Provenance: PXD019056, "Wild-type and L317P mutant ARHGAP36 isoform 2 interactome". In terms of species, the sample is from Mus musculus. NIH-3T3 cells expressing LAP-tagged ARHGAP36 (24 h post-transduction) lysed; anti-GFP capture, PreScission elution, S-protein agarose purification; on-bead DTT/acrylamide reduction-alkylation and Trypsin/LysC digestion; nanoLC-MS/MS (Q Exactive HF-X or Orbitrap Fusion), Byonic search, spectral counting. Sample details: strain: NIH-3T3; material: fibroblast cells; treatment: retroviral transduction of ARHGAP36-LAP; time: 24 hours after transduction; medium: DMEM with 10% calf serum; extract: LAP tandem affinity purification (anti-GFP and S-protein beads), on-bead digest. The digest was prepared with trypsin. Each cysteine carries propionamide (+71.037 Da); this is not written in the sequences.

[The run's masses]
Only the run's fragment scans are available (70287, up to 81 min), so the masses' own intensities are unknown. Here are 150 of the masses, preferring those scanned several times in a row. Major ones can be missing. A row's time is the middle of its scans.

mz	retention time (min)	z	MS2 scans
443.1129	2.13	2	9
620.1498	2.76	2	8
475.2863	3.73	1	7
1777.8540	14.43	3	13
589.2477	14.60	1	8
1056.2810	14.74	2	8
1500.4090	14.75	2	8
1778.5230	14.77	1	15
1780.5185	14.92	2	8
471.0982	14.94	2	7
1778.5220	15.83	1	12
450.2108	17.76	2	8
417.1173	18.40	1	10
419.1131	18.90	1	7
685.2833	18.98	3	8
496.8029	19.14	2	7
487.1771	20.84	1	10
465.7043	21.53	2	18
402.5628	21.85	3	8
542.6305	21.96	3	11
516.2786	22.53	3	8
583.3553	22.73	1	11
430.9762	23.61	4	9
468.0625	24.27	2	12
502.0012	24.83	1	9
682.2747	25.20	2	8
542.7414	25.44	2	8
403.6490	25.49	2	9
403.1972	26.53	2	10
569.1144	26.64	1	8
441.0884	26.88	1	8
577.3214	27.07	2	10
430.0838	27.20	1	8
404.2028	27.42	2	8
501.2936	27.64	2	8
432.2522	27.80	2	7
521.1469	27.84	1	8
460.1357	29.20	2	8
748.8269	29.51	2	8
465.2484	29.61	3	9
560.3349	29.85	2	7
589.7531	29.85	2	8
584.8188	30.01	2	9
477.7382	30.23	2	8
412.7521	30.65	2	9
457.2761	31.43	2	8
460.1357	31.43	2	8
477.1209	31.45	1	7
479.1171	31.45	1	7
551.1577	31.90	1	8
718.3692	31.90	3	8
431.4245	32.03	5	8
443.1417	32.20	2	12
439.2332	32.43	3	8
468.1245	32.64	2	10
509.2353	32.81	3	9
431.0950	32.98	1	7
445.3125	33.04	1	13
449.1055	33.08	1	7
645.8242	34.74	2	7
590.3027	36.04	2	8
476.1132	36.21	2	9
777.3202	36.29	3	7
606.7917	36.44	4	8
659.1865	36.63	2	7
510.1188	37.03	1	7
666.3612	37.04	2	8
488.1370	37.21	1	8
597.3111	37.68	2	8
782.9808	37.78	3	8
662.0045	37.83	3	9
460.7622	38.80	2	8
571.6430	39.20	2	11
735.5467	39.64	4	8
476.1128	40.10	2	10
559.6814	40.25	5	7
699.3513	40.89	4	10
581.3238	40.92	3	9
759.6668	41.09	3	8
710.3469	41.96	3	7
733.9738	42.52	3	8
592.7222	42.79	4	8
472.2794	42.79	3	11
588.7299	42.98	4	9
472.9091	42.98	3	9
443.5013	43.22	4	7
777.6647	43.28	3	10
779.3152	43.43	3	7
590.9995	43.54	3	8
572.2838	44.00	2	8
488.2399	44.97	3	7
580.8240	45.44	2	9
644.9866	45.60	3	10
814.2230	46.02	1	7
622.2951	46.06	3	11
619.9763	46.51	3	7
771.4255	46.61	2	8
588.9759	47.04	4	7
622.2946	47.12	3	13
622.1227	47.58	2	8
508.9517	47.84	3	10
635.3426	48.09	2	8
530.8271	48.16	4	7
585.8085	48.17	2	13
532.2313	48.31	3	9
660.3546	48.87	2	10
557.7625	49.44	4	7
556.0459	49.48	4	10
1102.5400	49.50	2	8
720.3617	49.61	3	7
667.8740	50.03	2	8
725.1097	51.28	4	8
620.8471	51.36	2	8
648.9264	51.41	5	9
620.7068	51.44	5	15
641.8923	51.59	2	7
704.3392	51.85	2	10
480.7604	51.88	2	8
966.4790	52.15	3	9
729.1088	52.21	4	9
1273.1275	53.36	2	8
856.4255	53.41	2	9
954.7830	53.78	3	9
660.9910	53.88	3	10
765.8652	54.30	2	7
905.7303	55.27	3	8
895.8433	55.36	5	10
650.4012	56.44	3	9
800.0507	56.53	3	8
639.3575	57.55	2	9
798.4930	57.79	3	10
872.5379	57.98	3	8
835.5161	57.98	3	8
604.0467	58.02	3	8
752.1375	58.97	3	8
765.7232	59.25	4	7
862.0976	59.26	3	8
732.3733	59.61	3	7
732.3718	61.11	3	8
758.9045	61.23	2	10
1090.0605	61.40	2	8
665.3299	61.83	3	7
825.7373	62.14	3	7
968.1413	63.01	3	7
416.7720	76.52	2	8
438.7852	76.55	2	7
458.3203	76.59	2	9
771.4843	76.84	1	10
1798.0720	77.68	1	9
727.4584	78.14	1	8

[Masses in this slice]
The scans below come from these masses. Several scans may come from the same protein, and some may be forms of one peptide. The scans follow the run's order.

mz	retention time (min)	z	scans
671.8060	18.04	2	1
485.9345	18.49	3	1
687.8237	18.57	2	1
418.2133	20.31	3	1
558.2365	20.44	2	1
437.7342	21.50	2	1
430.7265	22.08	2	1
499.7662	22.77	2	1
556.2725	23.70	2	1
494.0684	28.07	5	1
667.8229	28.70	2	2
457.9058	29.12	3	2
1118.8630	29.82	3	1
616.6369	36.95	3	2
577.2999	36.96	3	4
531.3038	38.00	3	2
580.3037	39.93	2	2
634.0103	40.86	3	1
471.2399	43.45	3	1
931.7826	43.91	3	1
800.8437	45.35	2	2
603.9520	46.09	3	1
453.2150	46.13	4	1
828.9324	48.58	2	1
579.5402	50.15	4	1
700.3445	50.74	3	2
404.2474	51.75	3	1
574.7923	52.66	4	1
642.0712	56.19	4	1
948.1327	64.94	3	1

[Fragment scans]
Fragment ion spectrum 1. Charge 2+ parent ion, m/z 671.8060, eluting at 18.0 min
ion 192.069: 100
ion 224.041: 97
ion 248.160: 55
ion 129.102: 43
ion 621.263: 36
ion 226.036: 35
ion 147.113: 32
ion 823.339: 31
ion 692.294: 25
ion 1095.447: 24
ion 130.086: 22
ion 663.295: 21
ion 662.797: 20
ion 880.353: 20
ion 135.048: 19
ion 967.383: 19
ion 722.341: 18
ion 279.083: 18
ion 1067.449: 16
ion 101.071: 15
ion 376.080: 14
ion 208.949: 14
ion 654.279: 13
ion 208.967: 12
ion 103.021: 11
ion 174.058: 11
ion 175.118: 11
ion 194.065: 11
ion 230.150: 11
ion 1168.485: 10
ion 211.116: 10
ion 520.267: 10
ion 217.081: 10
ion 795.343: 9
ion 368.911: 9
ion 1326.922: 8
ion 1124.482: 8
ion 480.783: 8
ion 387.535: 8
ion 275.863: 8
Top hit: ARDYDAMGSQTK
How sure: confident
Competing matches: none in contention
Fragment annotation: 147.113 y(1), 248.160 y(2), 520.267 y(5), 722.341 y(7), 621.263 b(5), 692.294 b(6), 823.339 b(7), 880.353 b(8), 967.383 b(9), 1095.447 b(10), 129.102 y(1)-H2O, 130.086 y(1)-NH3, 230.150 y(2)-H2O, 211.116 b(2)-NH3, 795.343 a(7), 1067.449 a(10), 662.797 parent-H2O++, 663.295 parent-NH3++, 101.071 immonium Q

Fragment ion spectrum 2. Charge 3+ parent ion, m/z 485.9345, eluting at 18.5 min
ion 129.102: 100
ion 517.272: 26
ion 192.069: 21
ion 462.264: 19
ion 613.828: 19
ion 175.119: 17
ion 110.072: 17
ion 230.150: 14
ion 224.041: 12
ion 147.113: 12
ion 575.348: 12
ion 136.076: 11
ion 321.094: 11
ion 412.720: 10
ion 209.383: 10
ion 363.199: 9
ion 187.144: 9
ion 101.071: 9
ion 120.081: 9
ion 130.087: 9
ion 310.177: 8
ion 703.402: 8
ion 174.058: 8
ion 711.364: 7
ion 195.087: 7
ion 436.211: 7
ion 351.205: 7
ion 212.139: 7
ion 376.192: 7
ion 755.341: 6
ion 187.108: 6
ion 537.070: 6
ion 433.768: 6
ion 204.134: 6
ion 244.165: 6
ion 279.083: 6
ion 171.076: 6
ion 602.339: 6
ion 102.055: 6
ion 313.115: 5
Top hit: TKPPQNSQIVTSR
How sure: confident
Competing matches: none in contention
Fragment annotation: 175.119 y(1), 363.199 y(3), 462.264 y(4), 575.348 y(5), 703.402 y(6), 613.828 y(11)++, 230.150 b(2), 212.139 b(2)-H2O, 310.177 b(3)-NH3, 101.071 immonium Q

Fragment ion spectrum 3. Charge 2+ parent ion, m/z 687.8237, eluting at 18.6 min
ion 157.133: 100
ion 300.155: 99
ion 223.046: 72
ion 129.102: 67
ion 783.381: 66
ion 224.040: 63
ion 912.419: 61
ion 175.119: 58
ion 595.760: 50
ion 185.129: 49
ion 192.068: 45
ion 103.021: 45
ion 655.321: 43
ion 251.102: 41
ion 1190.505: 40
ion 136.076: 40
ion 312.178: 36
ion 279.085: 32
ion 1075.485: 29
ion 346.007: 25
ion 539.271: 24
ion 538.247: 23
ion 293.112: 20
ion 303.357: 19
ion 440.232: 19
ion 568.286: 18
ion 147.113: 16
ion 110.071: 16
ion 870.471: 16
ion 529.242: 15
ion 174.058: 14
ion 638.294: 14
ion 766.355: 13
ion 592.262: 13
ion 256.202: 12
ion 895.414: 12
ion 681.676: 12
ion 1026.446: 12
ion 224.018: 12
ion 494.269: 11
Top hit: ALDYEQSQQHR
How sure: confident
Competing matches: none in contention
Fragment annotation: 175.119 y(1), 312.178 y(2), 440.232 y(3), 568.286 y(4), 655.321 y(5), 783.381 y(6), 912.419 y(7), 1075.485 y(8), 538.247 y(8)++, 1190.505 y(9), 595.760 y(9)++, 185.129 b(2), 300.155 b(3), 592.262 b(5), 638.294 y(5)-NH3, 766.355 y(6)-NH3, 895.414 y(7)-NH3, 529.242 y(8)-H2O++, 157.133 a(2), 293.112 internal YE, 110.071 immonium H, 136.076 immonium Y

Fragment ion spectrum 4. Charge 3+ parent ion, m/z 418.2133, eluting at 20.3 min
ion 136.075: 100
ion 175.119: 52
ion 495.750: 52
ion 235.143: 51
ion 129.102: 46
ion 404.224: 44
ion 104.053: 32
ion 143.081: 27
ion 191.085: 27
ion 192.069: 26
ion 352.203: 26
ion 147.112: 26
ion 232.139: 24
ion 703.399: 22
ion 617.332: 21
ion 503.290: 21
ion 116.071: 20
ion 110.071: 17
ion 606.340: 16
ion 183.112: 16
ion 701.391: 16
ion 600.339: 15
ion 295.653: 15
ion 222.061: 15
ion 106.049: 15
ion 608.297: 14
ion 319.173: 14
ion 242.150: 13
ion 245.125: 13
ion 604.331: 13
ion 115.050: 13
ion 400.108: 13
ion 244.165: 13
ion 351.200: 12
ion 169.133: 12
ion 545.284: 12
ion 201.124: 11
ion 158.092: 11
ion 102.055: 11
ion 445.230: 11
Top hit: YVTAIDRDSGR
How sure: confident
Competing matches: none in contention
Fragment annotation: 175.119 y(1), 232.139 y(2), 319.173 y(3), 295.653 y(5)++, 445.230 y(8)++, 495.750 y(9)++, 545.284 y(10)++, 158.092 y(1)-NH3, 245.125 b(2)-H2O, 235.143 a(2), 136.075 immonium Y

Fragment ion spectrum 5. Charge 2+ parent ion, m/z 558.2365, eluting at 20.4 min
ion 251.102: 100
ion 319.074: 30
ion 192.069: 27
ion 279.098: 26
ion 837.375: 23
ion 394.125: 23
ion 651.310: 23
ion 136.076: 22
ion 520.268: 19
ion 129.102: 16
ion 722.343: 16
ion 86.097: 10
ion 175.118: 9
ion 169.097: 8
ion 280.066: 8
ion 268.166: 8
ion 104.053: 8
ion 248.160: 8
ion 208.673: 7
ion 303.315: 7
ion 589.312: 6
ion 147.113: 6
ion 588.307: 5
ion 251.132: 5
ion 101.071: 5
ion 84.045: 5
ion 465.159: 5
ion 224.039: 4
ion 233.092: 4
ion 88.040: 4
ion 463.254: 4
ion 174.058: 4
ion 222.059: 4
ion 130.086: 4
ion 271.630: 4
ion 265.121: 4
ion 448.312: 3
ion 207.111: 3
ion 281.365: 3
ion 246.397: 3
Compared with scan 1, this peptide measures about 227.14 Da lighter. Recurring here: that scan's y(1), y(2), y(5) and y(7). Moved by the same mass: scan 1's b(5) to 394.125 (b(3) here), b(6) to 465.159 (b(4) here).
Top hit: DYDAMGSQTK
How sure: confident
Competing matches: none in contention
Fragment annotation: 147.113 y(1), 248.160 y(2), 463.254 y(4), 520.268 y(5), 651.310 y(6), 722.343 y(7), 837.375 y(8), 279.098 b(2), 394.125 b(3), 465.159 b(4), 129.102 y(1)-H2O, 130.086 y(1)-NH3, 88.040 a(1), 251.102 a(2), 84.045 immonium Q-NH3, 101.071 immonium Q, 104.053 immonium M, 136.076 immonium Y

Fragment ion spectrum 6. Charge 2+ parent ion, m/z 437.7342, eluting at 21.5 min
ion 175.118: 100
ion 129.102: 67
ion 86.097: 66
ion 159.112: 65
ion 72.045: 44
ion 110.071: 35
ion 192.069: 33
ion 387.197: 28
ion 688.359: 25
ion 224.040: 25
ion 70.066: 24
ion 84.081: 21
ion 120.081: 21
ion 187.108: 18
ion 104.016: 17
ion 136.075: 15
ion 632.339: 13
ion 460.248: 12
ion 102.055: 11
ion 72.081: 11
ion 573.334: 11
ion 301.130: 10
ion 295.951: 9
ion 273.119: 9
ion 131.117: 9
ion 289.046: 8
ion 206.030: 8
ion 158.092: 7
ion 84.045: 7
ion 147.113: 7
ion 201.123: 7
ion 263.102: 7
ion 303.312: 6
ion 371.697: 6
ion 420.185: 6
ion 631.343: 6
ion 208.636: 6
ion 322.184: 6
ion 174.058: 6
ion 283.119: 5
Top hit: SVDISPTR
How sure: probable
Competing matches: none in contention
Fragment annotation: 175.118 y(1), 460.248 y(4), 573.334 y(5), 688.359 y(6), 187.108 b(2), 158.092 y(1)-NH3, 159.112 a(2), 201.123 internal IS, 70.066 immonium P, 72.081 immonium V, 86.097 immonium L/I

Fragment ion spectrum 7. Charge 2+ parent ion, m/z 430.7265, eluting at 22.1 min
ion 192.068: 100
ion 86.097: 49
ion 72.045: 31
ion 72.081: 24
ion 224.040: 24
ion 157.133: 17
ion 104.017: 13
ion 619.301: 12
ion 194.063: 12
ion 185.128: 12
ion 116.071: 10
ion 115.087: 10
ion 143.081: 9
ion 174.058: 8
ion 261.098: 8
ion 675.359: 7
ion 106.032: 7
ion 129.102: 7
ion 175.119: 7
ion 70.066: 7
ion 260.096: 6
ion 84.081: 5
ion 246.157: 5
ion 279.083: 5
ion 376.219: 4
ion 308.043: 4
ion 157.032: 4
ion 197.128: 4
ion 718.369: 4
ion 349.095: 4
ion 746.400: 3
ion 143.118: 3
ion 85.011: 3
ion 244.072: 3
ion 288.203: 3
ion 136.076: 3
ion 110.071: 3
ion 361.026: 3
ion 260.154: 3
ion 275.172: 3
Top hit: AAVSDELR
How sure: confident
Competing matches: none in contention
Fragment annotation: 175.119 y(1), 288.203 y(2), 619.301 y(5), 718.369 y(6), 143.081 b(2), 115.087 a(2), 72.081 immonium V, 86.097 immonium L/I

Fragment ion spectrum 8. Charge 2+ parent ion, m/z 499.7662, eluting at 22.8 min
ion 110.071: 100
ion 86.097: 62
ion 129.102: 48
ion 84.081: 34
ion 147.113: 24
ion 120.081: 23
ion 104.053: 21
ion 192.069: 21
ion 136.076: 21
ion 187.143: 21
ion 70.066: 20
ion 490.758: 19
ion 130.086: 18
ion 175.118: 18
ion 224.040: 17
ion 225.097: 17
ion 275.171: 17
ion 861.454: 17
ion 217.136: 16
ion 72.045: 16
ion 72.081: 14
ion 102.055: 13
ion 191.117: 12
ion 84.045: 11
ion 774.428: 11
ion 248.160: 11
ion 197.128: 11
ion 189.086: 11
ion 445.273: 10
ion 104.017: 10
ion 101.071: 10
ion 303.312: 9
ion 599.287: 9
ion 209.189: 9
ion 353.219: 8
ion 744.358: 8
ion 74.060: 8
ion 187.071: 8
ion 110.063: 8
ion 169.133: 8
Top hit: HSLTDGLGAK
How sure: confident
Competing matches: none in contention
Fragment annotation: 147.113 y(1), 275.171 y(3), 445.273 y(5), 774.428 y(8), 861.454 y(9), 225.097 b(2), 129.102 y(1)-H2O, 130.086 y(1)-NH3, 490.758 parent-H2O++, 74.060 immonium T, 84.081 immonium K-NH3, 86.097 immonium L/I, 110.071 immonium H

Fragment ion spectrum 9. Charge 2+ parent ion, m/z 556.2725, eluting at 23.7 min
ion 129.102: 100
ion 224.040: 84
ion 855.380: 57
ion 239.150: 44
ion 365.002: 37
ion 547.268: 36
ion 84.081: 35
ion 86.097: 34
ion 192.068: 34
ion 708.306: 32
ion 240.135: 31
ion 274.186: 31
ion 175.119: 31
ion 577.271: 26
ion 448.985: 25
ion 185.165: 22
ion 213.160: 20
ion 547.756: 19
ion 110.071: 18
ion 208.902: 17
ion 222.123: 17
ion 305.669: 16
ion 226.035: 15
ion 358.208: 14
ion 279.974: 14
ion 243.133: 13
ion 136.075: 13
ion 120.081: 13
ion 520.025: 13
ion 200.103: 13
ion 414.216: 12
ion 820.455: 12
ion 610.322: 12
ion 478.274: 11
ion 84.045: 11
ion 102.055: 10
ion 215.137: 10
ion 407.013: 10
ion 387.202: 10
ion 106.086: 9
Top hit: QKFMCEVR
How sure: confident
Competing matches: none in contention
Fragment annotation: 175.119 y(1), 274.186 y(2), 577.271 y(4), 708.306 y(5), 855.380 y(6), 239.150 b(2)-H2O, 240.135 b(2)-NH3, 387.202 b(3)-NH3, 547.268 parent-H2O++, 547.756 parent-NH3++, 84.045 immonium E-H2O, 84.081 immonium K-NH3, 102.055 immonium E, 120.081 immonium F

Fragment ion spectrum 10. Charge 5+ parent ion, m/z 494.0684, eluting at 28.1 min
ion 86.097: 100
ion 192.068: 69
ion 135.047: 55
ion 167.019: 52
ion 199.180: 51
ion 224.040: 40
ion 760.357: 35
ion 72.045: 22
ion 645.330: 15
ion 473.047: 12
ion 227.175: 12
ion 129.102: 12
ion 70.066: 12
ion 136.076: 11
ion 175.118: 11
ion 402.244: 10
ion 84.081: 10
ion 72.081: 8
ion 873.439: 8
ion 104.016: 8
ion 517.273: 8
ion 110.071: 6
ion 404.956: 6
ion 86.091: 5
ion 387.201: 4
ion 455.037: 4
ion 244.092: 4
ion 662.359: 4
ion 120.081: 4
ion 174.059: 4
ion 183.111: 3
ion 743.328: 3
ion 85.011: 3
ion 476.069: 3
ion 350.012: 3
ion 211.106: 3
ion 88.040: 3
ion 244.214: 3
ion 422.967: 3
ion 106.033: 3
Top hit: not identified
Seems to contain ions of: LLDQDLNR/2 at m/z 493.77, with 175.118 y(1), 227.175 b(2), 402.244 y(3), 517.273 y(4), 645.330 y(5), 760.357 y(6), 873.439 y(7)

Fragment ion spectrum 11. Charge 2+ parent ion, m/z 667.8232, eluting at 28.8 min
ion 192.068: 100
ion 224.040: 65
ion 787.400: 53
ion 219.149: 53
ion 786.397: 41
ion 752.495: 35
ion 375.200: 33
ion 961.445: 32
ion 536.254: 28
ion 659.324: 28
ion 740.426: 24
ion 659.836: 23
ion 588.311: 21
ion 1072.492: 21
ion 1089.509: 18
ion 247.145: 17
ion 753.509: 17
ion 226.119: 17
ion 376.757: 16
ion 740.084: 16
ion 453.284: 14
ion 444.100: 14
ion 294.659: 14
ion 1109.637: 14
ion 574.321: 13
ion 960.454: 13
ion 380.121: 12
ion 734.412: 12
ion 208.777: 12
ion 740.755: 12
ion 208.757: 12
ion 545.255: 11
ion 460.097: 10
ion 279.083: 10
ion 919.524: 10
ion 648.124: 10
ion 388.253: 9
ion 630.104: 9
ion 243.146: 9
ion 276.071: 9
Top hit: FVQCPDGELQK
How sure: confident
Competing matches: none in contention
Fragment annotation: 388.253 y(3), 574.321 y(5), 786.397 y(7), 960.454 y(8), 247.145 b(2), 375.200 b(3), 219.149 a(2), 659.324 parent-NH3++

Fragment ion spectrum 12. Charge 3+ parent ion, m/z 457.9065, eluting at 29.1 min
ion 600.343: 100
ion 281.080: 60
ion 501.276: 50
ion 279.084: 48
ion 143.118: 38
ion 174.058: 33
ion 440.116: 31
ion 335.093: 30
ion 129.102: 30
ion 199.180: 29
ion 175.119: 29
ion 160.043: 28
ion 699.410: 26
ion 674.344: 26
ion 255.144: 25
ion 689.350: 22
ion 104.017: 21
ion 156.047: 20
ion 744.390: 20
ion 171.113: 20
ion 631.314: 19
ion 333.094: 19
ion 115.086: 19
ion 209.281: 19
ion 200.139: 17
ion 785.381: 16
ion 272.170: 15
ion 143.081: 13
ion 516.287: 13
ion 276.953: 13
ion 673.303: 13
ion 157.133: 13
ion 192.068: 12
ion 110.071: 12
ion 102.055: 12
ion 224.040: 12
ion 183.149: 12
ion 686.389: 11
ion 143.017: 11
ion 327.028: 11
Top hit: AAECNIVVTQPR
How sure: confident
Competing matches: none in contention
Fragment annotation: 175.119 y(1), 272.170 y(2), 501.276 y(4), 600.343 y(5), 699.410 y(6), 143.081 b(2), 673.303 b(6), 255.144 y(2)-NH3, 115.086 a(2), 102.055 immonium E

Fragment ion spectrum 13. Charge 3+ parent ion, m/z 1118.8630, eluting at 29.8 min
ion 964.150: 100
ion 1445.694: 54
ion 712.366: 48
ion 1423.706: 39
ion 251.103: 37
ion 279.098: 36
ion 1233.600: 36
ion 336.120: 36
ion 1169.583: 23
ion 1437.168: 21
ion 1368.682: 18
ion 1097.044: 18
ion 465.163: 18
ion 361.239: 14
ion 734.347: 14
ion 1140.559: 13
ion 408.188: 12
Top hit: DYGEPGPSSGAGSPYGRPAQPPQAQAQTAQQQK
How sure: possible
Competing matches: none in contention
Fragment annotation: 1423.706 y(13), 712.366 y(13)++, 1097.044 y(20)++, 1140.559 y(21)++, 1368.682 y(27)++, 1445.694 y(29)++, 279.098 b(2), 336.120 b(3), 465.163 b(4), 251.103 a(2)

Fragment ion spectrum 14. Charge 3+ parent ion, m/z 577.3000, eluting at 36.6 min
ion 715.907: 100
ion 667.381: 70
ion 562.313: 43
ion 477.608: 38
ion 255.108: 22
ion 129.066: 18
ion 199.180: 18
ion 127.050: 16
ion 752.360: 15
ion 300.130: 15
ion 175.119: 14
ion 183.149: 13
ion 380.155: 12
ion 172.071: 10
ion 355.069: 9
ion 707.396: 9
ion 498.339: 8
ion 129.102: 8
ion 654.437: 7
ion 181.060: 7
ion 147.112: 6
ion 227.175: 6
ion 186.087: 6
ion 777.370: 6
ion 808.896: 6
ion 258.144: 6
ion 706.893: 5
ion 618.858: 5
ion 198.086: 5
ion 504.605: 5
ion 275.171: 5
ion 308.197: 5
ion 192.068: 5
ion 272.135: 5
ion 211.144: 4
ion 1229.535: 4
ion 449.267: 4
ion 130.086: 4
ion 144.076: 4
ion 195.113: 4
Top hit: ILDENDNRPQFLQK
How sure: probable
Competing matches: none in contention
Fragment annotation: 147.112 y(1), 275.171 y(2), 752.360 y(12)++, 808.896 y(13)++, 227.175 b(2), 129.102 y(1)-H2O, 130.086 y(1)-NH3, 258.144 y(2)-NH3, 199.180 a(2)

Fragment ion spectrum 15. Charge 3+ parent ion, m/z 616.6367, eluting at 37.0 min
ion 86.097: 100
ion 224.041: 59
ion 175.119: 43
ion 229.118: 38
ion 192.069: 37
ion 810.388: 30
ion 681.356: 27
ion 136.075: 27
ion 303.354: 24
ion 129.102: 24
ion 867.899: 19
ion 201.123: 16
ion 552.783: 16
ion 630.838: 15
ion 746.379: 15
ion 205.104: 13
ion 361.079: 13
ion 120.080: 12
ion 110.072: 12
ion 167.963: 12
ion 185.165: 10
Top hit: IDEETGVIETSDRLDR
How sure: probable
Competing matches: none in contention
Fragment annotation: 175.119 y(1), 552.783 y(9)++, 630.838 y(11)++, 681.356 y(12)++, 810.388 y(14)++, 867.899 y(15)++, 229.118 b(2), 201.123 a(2), 86.097 immonium L/I

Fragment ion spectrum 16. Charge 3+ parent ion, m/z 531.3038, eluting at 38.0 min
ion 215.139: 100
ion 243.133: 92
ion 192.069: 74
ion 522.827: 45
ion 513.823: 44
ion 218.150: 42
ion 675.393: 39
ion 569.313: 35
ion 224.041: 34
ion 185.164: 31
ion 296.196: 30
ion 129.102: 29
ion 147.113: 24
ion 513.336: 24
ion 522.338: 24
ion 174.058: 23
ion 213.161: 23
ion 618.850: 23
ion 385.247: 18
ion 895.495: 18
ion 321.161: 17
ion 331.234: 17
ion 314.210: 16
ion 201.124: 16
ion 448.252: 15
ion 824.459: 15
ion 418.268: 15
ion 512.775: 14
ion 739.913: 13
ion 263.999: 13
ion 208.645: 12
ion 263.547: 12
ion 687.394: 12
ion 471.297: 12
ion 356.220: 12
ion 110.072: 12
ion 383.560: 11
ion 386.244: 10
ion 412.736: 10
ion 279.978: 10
Top hit: LELVLEAHRPICK
How sure: confident
Competing matches: none in contention
Fragment annotation: 147.113 y(1), 321.161 y(2), 687.394 y(5), 824.459 y(6), 412.736 y(6)++, 895.495 y(7), 448.252 y(7)++, 512.775 y(8)++, 569.313 y(9)++, 618.850 y(10)++, 675.393 y(11)++, 739.913 y(12)++, 243.133 b(2), 356.220 b(3), 129.102 y(1)-H2O, 215.139 a(2), 185.164 internal LV-CO, 213.161 internal LV, 110.072 immonium H

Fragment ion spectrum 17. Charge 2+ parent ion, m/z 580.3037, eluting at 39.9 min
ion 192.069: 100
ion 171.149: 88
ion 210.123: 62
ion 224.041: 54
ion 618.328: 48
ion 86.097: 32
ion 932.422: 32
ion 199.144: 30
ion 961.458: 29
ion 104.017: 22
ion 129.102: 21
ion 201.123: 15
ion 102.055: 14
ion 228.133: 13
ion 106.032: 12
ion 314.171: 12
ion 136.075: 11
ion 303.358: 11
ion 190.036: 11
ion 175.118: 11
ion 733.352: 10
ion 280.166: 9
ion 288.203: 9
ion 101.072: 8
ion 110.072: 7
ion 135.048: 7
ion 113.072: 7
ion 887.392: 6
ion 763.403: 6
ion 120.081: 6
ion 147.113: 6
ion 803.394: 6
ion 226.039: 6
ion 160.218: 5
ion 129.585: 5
Top hit: VVDLDPCLSK
How sure: confident
Competing matches: none in contention
Fragment annotation: 147.113 y(1), 618.328 y(5), 733.352 y(6), 961.458 y(8), 199.144 b(2), 314.171 b(3), 129.102 y(1)-H2O, 171.149 a(2), 86.097 immonium L/I

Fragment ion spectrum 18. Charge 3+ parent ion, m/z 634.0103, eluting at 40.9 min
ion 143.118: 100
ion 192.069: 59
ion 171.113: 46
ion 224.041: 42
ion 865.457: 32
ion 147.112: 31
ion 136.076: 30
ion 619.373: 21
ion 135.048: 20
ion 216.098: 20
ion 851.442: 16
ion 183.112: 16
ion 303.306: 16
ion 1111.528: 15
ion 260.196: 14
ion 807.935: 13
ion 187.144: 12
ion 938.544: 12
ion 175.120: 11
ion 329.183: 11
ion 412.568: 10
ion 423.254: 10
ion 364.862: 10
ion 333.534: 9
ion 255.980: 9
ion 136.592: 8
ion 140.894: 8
Top hit: AVDSGSPPRESVVPVYIK
How sure: probable
Competing matches: none in contention
Fragment annotation: 147.112 y(1), 260.196 y(2), 423.254 y(3), 619.373 y(5), 807.935 y(15)++, 865.457 y(16)++, 171.113 b(2), 143.118 a(2), 136.076 immonium Y

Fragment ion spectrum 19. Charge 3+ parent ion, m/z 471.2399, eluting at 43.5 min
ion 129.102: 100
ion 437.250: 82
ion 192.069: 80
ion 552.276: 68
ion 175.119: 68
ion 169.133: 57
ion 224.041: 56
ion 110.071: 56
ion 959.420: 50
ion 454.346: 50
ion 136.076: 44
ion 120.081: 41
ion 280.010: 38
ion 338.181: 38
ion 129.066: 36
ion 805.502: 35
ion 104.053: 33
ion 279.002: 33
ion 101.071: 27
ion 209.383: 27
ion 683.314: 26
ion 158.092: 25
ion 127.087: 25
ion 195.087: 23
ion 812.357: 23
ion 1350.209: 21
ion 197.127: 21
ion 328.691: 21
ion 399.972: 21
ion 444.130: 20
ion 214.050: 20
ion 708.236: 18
Top hit: AGPVKFEMDVYR
How sure: confident
Competing matches: none in contention
Fragment annotation: 175.119 y(1), 338.181 y(2), 437.250 y(3), 552.276 y(4), 683.314 y(5), 812.357 y(6), 959.420 y(7), 129.066 b(2), 158.092 y(1)-NH3, 101.071 a(2), 169.133 internal PV-CO, 197.127 internal PV, 104.053 immonium M, 120.081 immonium F, 136.076 immonium Y

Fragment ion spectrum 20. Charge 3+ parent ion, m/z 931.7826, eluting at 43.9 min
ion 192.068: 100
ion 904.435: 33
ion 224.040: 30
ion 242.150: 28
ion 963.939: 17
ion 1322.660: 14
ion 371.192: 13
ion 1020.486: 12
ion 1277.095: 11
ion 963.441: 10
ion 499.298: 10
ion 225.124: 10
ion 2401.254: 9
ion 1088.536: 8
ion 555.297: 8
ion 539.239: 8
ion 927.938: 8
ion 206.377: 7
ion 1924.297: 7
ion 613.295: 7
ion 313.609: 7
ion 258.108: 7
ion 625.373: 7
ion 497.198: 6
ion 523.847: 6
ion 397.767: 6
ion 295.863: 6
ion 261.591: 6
Top hit: LQEANAQLAEQTCPHDLEMTPVQR
How sure: probable
Competing matches: none in contention
Fragment annotation: 499.298 y(4), 1088.536 y(9), 613.295 y(10)++, 1322.660 y(11), 927.938 y(15)++, 963.441 y(16)++, 242.150 b(2), 371.192 b(3), 225.124 b(2)-NH3, 539.239 b(5)-NH3, 963.939 y(16)++ isotope

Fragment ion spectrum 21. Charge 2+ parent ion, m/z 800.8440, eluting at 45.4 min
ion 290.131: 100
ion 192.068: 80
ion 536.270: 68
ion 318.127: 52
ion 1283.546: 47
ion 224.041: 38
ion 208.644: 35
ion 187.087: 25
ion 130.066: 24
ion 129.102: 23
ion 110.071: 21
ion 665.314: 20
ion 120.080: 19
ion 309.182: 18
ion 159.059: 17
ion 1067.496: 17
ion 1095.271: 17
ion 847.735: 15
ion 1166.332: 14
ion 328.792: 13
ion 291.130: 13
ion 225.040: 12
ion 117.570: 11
Top hit: MWSESSLDEPYEK
How sure: probable
Competing matches: none in contention
Fragment annotation: 536.270 y(4), 665.314 y(5), 1067.496 y(9), 318.127 b(2), 129.102 y(1)-H2O, 290.131 a(2)

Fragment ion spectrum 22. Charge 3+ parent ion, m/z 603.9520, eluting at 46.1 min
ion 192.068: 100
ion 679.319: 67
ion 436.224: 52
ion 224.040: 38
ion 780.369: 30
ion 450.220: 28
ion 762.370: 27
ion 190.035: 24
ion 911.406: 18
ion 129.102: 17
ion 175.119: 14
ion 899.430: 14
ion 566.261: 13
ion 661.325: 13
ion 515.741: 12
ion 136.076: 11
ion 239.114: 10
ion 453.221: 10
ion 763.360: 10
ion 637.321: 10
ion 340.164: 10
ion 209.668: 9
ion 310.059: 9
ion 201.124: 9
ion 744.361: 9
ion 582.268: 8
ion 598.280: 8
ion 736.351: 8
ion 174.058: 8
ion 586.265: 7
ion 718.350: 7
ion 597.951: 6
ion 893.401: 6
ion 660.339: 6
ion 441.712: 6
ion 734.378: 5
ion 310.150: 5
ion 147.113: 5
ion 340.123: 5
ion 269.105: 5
Top hit: FDRLETHMTPEMFR
How sure: confident
Competing matches: none in contention
Fragment annotation: 175.119 y(1), 453.221 y(3), 582.268 y(4), 679.319 y(5), 340.164 y(5)++, 780.369 y(6), 911.406 y(7), 661.325 b(5), 762.370 b(6), 899.430 b(7), 450.220 b(7)++, 515.741 b(8)++, 566.261 b(9)++, 893.401 y(7)-H2O, 744.361 b(6)-H2O, 441.712 b(7)-NH3++, 734.378 a(6), 597.951 parent-H2O+++, 598.280 parent-NH3+++, 239.114 internal TH, 269.105 internal HM

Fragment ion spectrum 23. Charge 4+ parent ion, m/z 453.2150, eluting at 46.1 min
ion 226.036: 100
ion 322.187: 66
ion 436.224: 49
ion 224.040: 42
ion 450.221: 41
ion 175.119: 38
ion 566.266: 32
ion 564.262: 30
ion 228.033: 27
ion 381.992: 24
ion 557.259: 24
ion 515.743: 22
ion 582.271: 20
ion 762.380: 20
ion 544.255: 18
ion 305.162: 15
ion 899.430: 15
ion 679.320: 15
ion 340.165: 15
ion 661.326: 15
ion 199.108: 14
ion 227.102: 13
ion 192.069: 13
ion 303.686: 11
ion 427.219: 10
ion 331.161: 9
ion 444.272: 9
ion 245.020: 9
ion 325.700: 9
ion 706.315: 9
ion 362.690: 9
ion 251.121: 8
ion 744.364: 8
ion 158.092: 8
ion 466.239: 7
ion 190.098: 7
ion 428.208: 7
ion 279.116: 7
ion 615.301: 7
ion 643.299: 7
The same neutral mass as scan 22, at another charge and at about the same time. The peaks in common include that scan's b(7), b(7)++, b(8)++, b(9)++, y(1), y(4), y(5) and y(5)++.
Top hit: FDRLETHMTPEMFR
How sure: confident
Competing matches: none in contention
Fragment annotation: 175.119 y(1), 322.187 y(2), 582.271 y(4), 679.320 y(5), 340.165 y(5)++, 661.326 b(5), 762.380 b(6), 899.430 b(7), 450.221 b(7)++, 515.743 b(8)++, 566.266 b(9)++, 158.092 y(1)-NH3, 305.162 y(2)-NH3, 564.262 y(4)-H2O, 331.161 y(5)-H2O++, 744.364 b(6)-H2O, 557.259 b(9)-H2O++, 199.108 internal TP, 227.102 internal PE, 251.121 internal MF-CO, 279.116 internal MF

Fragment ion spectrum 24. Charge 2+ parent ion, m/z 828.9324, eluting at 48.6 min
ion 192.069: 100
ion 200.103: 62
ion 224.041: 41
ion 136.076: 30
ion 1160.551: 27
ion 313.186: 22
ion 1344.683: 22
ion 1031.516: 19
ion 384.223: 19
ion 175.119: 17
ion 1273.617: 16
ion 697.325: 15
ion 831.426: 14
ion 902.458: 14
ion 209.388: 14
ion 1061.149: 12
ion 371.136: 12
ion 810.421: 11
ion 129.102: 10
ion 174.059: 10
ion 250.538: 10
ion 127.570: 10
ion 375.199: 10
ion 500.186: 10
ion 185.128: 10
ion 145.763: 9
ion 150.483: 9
Top hit: AQIALEEASQQLAER
How sure: confident
Competing matches: none in contention
Fragment annotation: 175.119 y(1), 375.199 y(3), 831.426 y(7), 902.458 y(8), 1031.516 y(9), 1160.551 y(10), 1273.617 y(11), 1344.683 y(12), 200.103 b(2), 313.186 b(3), 384.223 b(4), 185.128 internal IA

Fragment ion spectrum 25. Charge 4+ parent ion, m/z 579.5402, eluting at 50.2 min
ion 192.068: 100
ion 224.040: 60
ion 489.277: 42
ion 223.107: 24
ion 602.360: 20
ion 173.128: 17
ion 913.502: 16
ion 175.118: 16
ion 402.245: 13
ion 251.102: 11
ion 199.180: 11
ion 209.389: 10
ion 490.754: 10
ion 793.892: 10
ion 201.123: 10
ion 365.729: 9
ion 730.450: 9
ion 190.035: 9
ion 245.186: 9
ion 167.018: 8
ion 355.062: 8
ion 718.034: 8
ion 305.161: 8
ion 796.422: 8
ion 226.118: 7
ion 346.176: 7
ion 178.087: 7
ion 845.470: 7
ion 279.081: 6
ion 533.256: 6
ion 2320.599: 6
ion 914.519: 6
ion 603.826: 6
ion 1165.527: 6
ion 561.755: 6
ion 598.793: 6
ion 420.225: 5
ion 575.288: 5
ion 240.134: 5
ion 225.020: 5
Top hit: YSLLDHGEGHFDVDKLSGAVR
How sure: confident
Competing matches: none in contention
Fragment annotation: 175.118 y(1), 402.245 y(4), 489.277 y(5), 602.360 y(6), 730.450 y(7), 365.729 y(7)++, 603.826 y(11)++, 793.892 y(15)++, 575.288 y(16)+++, 718.034 y(20)+++, 251.102 b(2), 346.176 b(3)-H2O, 223.107 a(2)

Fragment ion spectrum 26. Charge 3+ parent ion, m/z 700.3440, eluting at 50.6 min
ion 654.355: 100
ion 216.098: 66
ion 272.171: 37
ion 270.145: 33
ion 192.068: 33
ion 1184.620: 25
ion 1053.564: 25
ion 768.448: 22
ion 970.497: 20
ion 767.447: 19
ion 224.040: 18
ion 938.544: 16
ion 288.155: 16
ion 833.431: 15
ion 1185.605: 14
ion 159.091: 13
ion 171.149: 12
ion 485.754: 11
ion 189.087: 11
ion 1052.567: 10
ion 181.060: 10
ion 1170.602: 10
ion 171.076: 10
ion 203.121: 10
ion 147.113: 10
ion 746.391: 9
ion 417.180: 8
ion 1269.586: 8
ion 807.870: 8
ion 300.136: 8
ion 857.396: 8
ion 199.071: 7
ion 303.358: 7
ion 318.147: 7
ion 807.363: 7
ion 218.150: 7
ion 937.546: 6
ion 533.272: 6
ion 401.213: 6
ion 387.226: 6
Top hit: TSVVVGTWNQEEHVEWAK
How sure: probable
Competing matches: none in contention
Fragment annotation: 147.113 y(1), 218.150 y(2), 533.272 y(4), 1269.586 y(10), 807.363 y(13)++, 189.087 b(2), 288.155 b(3), 387.226 b(4), 171.076 b(2)-H2O, 270.145 b(3)-H2O, 159.091 immonium W, 807.870 y(13)++ isotope
Looks chimeric with: SQMDGLIPGVEPR/2 at m/z 699.85, with 216.098 b(2), 272.171 y(2), 401.213 y(3), 654.355 y(6), 937.546 y(9), 1052.567 y(10)

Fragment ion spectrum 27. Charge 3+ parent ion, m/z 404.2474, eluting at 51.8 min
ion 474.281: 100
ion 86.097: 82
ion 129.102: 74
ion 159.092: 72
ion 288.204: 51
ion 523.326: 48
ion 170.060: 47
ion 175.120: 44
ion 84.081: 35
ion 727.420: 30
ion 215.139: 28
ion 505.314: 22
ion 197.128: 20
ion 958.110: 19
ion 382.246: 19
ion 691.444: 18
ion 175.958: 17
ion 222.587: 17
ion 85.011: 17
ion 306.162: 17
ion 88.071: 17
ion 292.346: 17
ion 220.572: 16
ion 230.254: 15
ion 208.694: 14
Top hit: no peptide assigned

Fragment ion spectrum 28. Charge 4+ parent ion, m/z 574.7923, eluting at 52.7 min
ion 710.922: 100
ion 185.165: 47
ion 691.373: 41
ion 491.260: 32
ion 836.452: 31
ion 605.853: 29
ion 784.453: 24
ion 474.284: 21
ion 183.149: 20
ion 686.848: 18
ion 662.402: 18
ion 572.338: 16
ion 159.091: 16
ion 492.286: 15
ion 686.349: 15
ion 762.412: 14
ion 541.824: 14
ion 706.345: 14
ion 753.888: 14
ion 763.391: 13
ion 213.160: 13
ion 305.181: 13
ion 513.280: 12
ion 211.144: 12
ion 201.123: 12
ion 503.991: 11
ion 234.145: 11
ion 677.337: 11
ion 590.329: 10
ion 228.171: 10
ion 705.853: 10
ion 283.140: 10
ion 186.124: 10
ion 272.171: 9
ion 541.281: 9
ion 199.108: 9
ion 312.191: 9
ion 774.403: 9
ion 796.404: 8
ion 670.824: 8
Top hit: VKLFTAHNNMTNYATVWASK
How sure: probable
Competing matches: none in contention
Fragment annotation: 234.145 y(2), 305.181 y(3), 491.260 y(4), 590.329 y(5), 691.373 y(6), 762.412 y(7), 228.171 b(2), 513.280 b(9)++, 686.349 b(12)++, 211.144 b(2)-NH3, 572.338 b(5)-NH3, 677.337 b(12)-H2O++, 159.091 immonium W, 686.848 b(12)++ isotope

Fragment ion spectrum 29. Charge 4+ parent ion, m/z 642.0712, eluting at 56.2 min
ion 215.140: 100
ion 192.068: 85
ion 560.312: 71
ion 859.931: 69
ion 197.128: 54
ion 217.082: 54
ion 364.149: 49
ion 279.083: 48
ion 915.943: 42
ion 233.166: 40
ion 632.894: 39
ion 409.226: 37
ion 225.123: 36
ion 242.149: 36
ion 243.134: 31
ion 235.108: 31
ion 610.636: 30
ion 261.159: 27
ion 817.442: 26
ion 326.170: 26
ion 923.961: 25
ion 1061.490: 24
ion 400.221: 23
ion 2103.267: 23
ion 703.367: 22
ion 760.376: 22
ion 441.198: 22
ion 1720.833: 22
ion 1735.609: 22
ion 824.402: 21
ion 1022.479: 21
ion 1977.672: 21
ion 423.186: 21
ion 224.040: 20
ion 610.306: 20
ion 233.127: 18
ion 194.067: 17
Top hit: ELTDFLQAETDKLEDEKSGLQR
How sure: probable
Competing matches: none in contention
Fragment annotation: 560.312 y(5), 817.442 y(7), 409.226 y(7)++, 824.402 y(14)++, 859.931 y(15)++, 923.961 y(16)++, 243.134 b(2), 400.221 y(7)-H2O++, 225.123 b(2)-H2O, 326.170 b(3)-H2O, 441.198 b(4)-H2O, 215.140 a(2), 364.149 internal TDF

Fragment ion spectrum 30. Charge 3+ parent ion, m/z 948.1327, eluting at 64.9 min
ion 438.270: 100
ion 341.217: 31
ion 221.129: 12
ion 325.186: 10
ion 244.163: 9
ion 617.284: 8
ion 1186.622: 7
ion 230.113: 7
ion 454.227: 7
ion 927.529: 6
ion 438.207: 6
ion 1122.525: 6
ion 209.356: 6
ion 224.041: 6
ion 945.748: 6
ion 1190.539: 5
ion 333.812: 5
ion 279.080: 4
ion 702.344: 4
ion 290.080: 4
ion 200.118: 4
Top hit: TFPVQEYFLEDCIQMTQFIPPPK
How sure: probable
Competing matches: none in contention
Fragment annotation: 244.163 y(2), 341.217 y(3), 438.270 y(4), 927.529 y(8), 1186.622 y(10), 702.344 b(6), 221.129 a(2), 230.113 internal TQ, 290.080 internal DC, 325.186 internal PVQ, 454.227 internal PVQE

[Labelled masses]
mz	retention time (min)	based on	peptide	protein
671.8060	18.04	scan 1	ARDYDAMGSQTK	Ruvbl2
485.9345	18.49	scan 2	TKPPQNSQIVTSR	Alms1
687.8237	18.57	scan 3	ALDYEQSQQHR	Fat1
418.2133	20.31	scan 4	YVTAIDRDSGR	Fat1
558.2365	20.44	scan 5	DYDAMGSQTK	Ruvbl2
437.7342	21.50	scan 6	SVDISPTR	Frmd4a
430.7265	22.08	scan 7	AAVSDELR	Frmd4a
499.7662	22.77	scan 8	HSLTDGLGAK	Fat1
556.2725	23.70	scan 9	QKFMCEVR	Dhx9
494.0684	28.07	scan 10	unassigned	-
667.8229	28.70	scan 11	FVQCPDGELQK	Ruvbl2
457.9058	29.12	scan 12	AAECNIVVTQPR	Dhx9
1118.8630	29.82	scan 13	DYGEPGPSSGAGSPYGRPAQPPQAQAQTAQQQK (uncertain)	Fosl1, if the peptide is right
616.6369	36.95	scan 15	IDEETGVIETSDRLDR	Fat1
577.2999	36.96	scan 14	ILDENDNRPQFLQK	Fat1
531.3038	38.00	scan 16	LELVLEAHRPICK	Fosl1
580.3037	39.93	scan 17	VVDLDPCLSK	Fat1
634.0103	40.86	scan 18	AVDSGSPPRESVVPVYIK	Fat1
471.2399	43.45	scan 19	AGPVKFEMDVYR	Fat1
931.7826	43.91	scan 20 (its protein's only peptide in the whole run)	LQEANAQLAEQTCPHDLEMTPVQR	Llgl1 (rests on one peptide)
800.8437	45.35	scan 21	MWSESSLDEPYEK	Frmd4a
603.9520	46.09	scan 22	FDRLETHMTPEMFR	Dhx9
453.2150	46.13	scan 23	FDRLETHMTPEMFR	Dhx9
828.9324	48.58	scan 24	AQIALEEASQQLAER	Mapk6
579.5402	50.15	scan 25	YSLLDHGEGHFDVDKLSGAVR	Fat1
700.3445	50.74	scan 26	TSVVVGTWNQEEHVEWAK	Erlec1
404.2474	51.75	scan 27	unassigned	-
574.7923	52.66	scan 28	VKLFTAHNNMTNYATVWASK	Dhx9
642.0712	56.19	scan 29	ELTDFLQAETDKLEDEKSGLQR	Fosl1
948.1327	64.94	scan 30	TFPVQEYFLEDCIQMTQFIPPPK	Dhx9

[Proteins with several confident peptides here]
- Scans 1, 5 and 11: 3 peptides of RuvB-like 2 (Ruvbl2, Q9WTM5). These scans cover residues 212-234 of its 463 residues.
- Scans 3, 4, 8, 14, 15, 17, 18, 19 and 25: 9 peptides of FAT atypical cadherin 1 (Fat1, A0A1L1SQU7). These scans cover residues 363-374, 629-638, 965-985, 1085-1100, 1236-1249, 2127-2137, 2372-2382, 2700-2717 and 4361-4370 of its 4645 residues.
- Scans 6, 7 and 21: 3 peptides of FERM domain-containing protein 4A (Frmd4a, Q8BIE6). These scans cover residues 596-608, 675-682 and 903-910 of its 1020 residues.
- Scans 9, 12, 22, 23, 28 and 30: 5 peptides of ATP-dependent RNA helicase A (Dhx9, O70133). These scans cover residues 32-39, 437-448, 569-591, 738-757 and 784-797 of its 1380 residues.
- Scans 16 and 29: 2 peptides of Fos-related antigen 1 (Fosl1, P48755). These scans cover residues 128-149 and 161-173 of its 273 residues. Scan 13 may belong here too.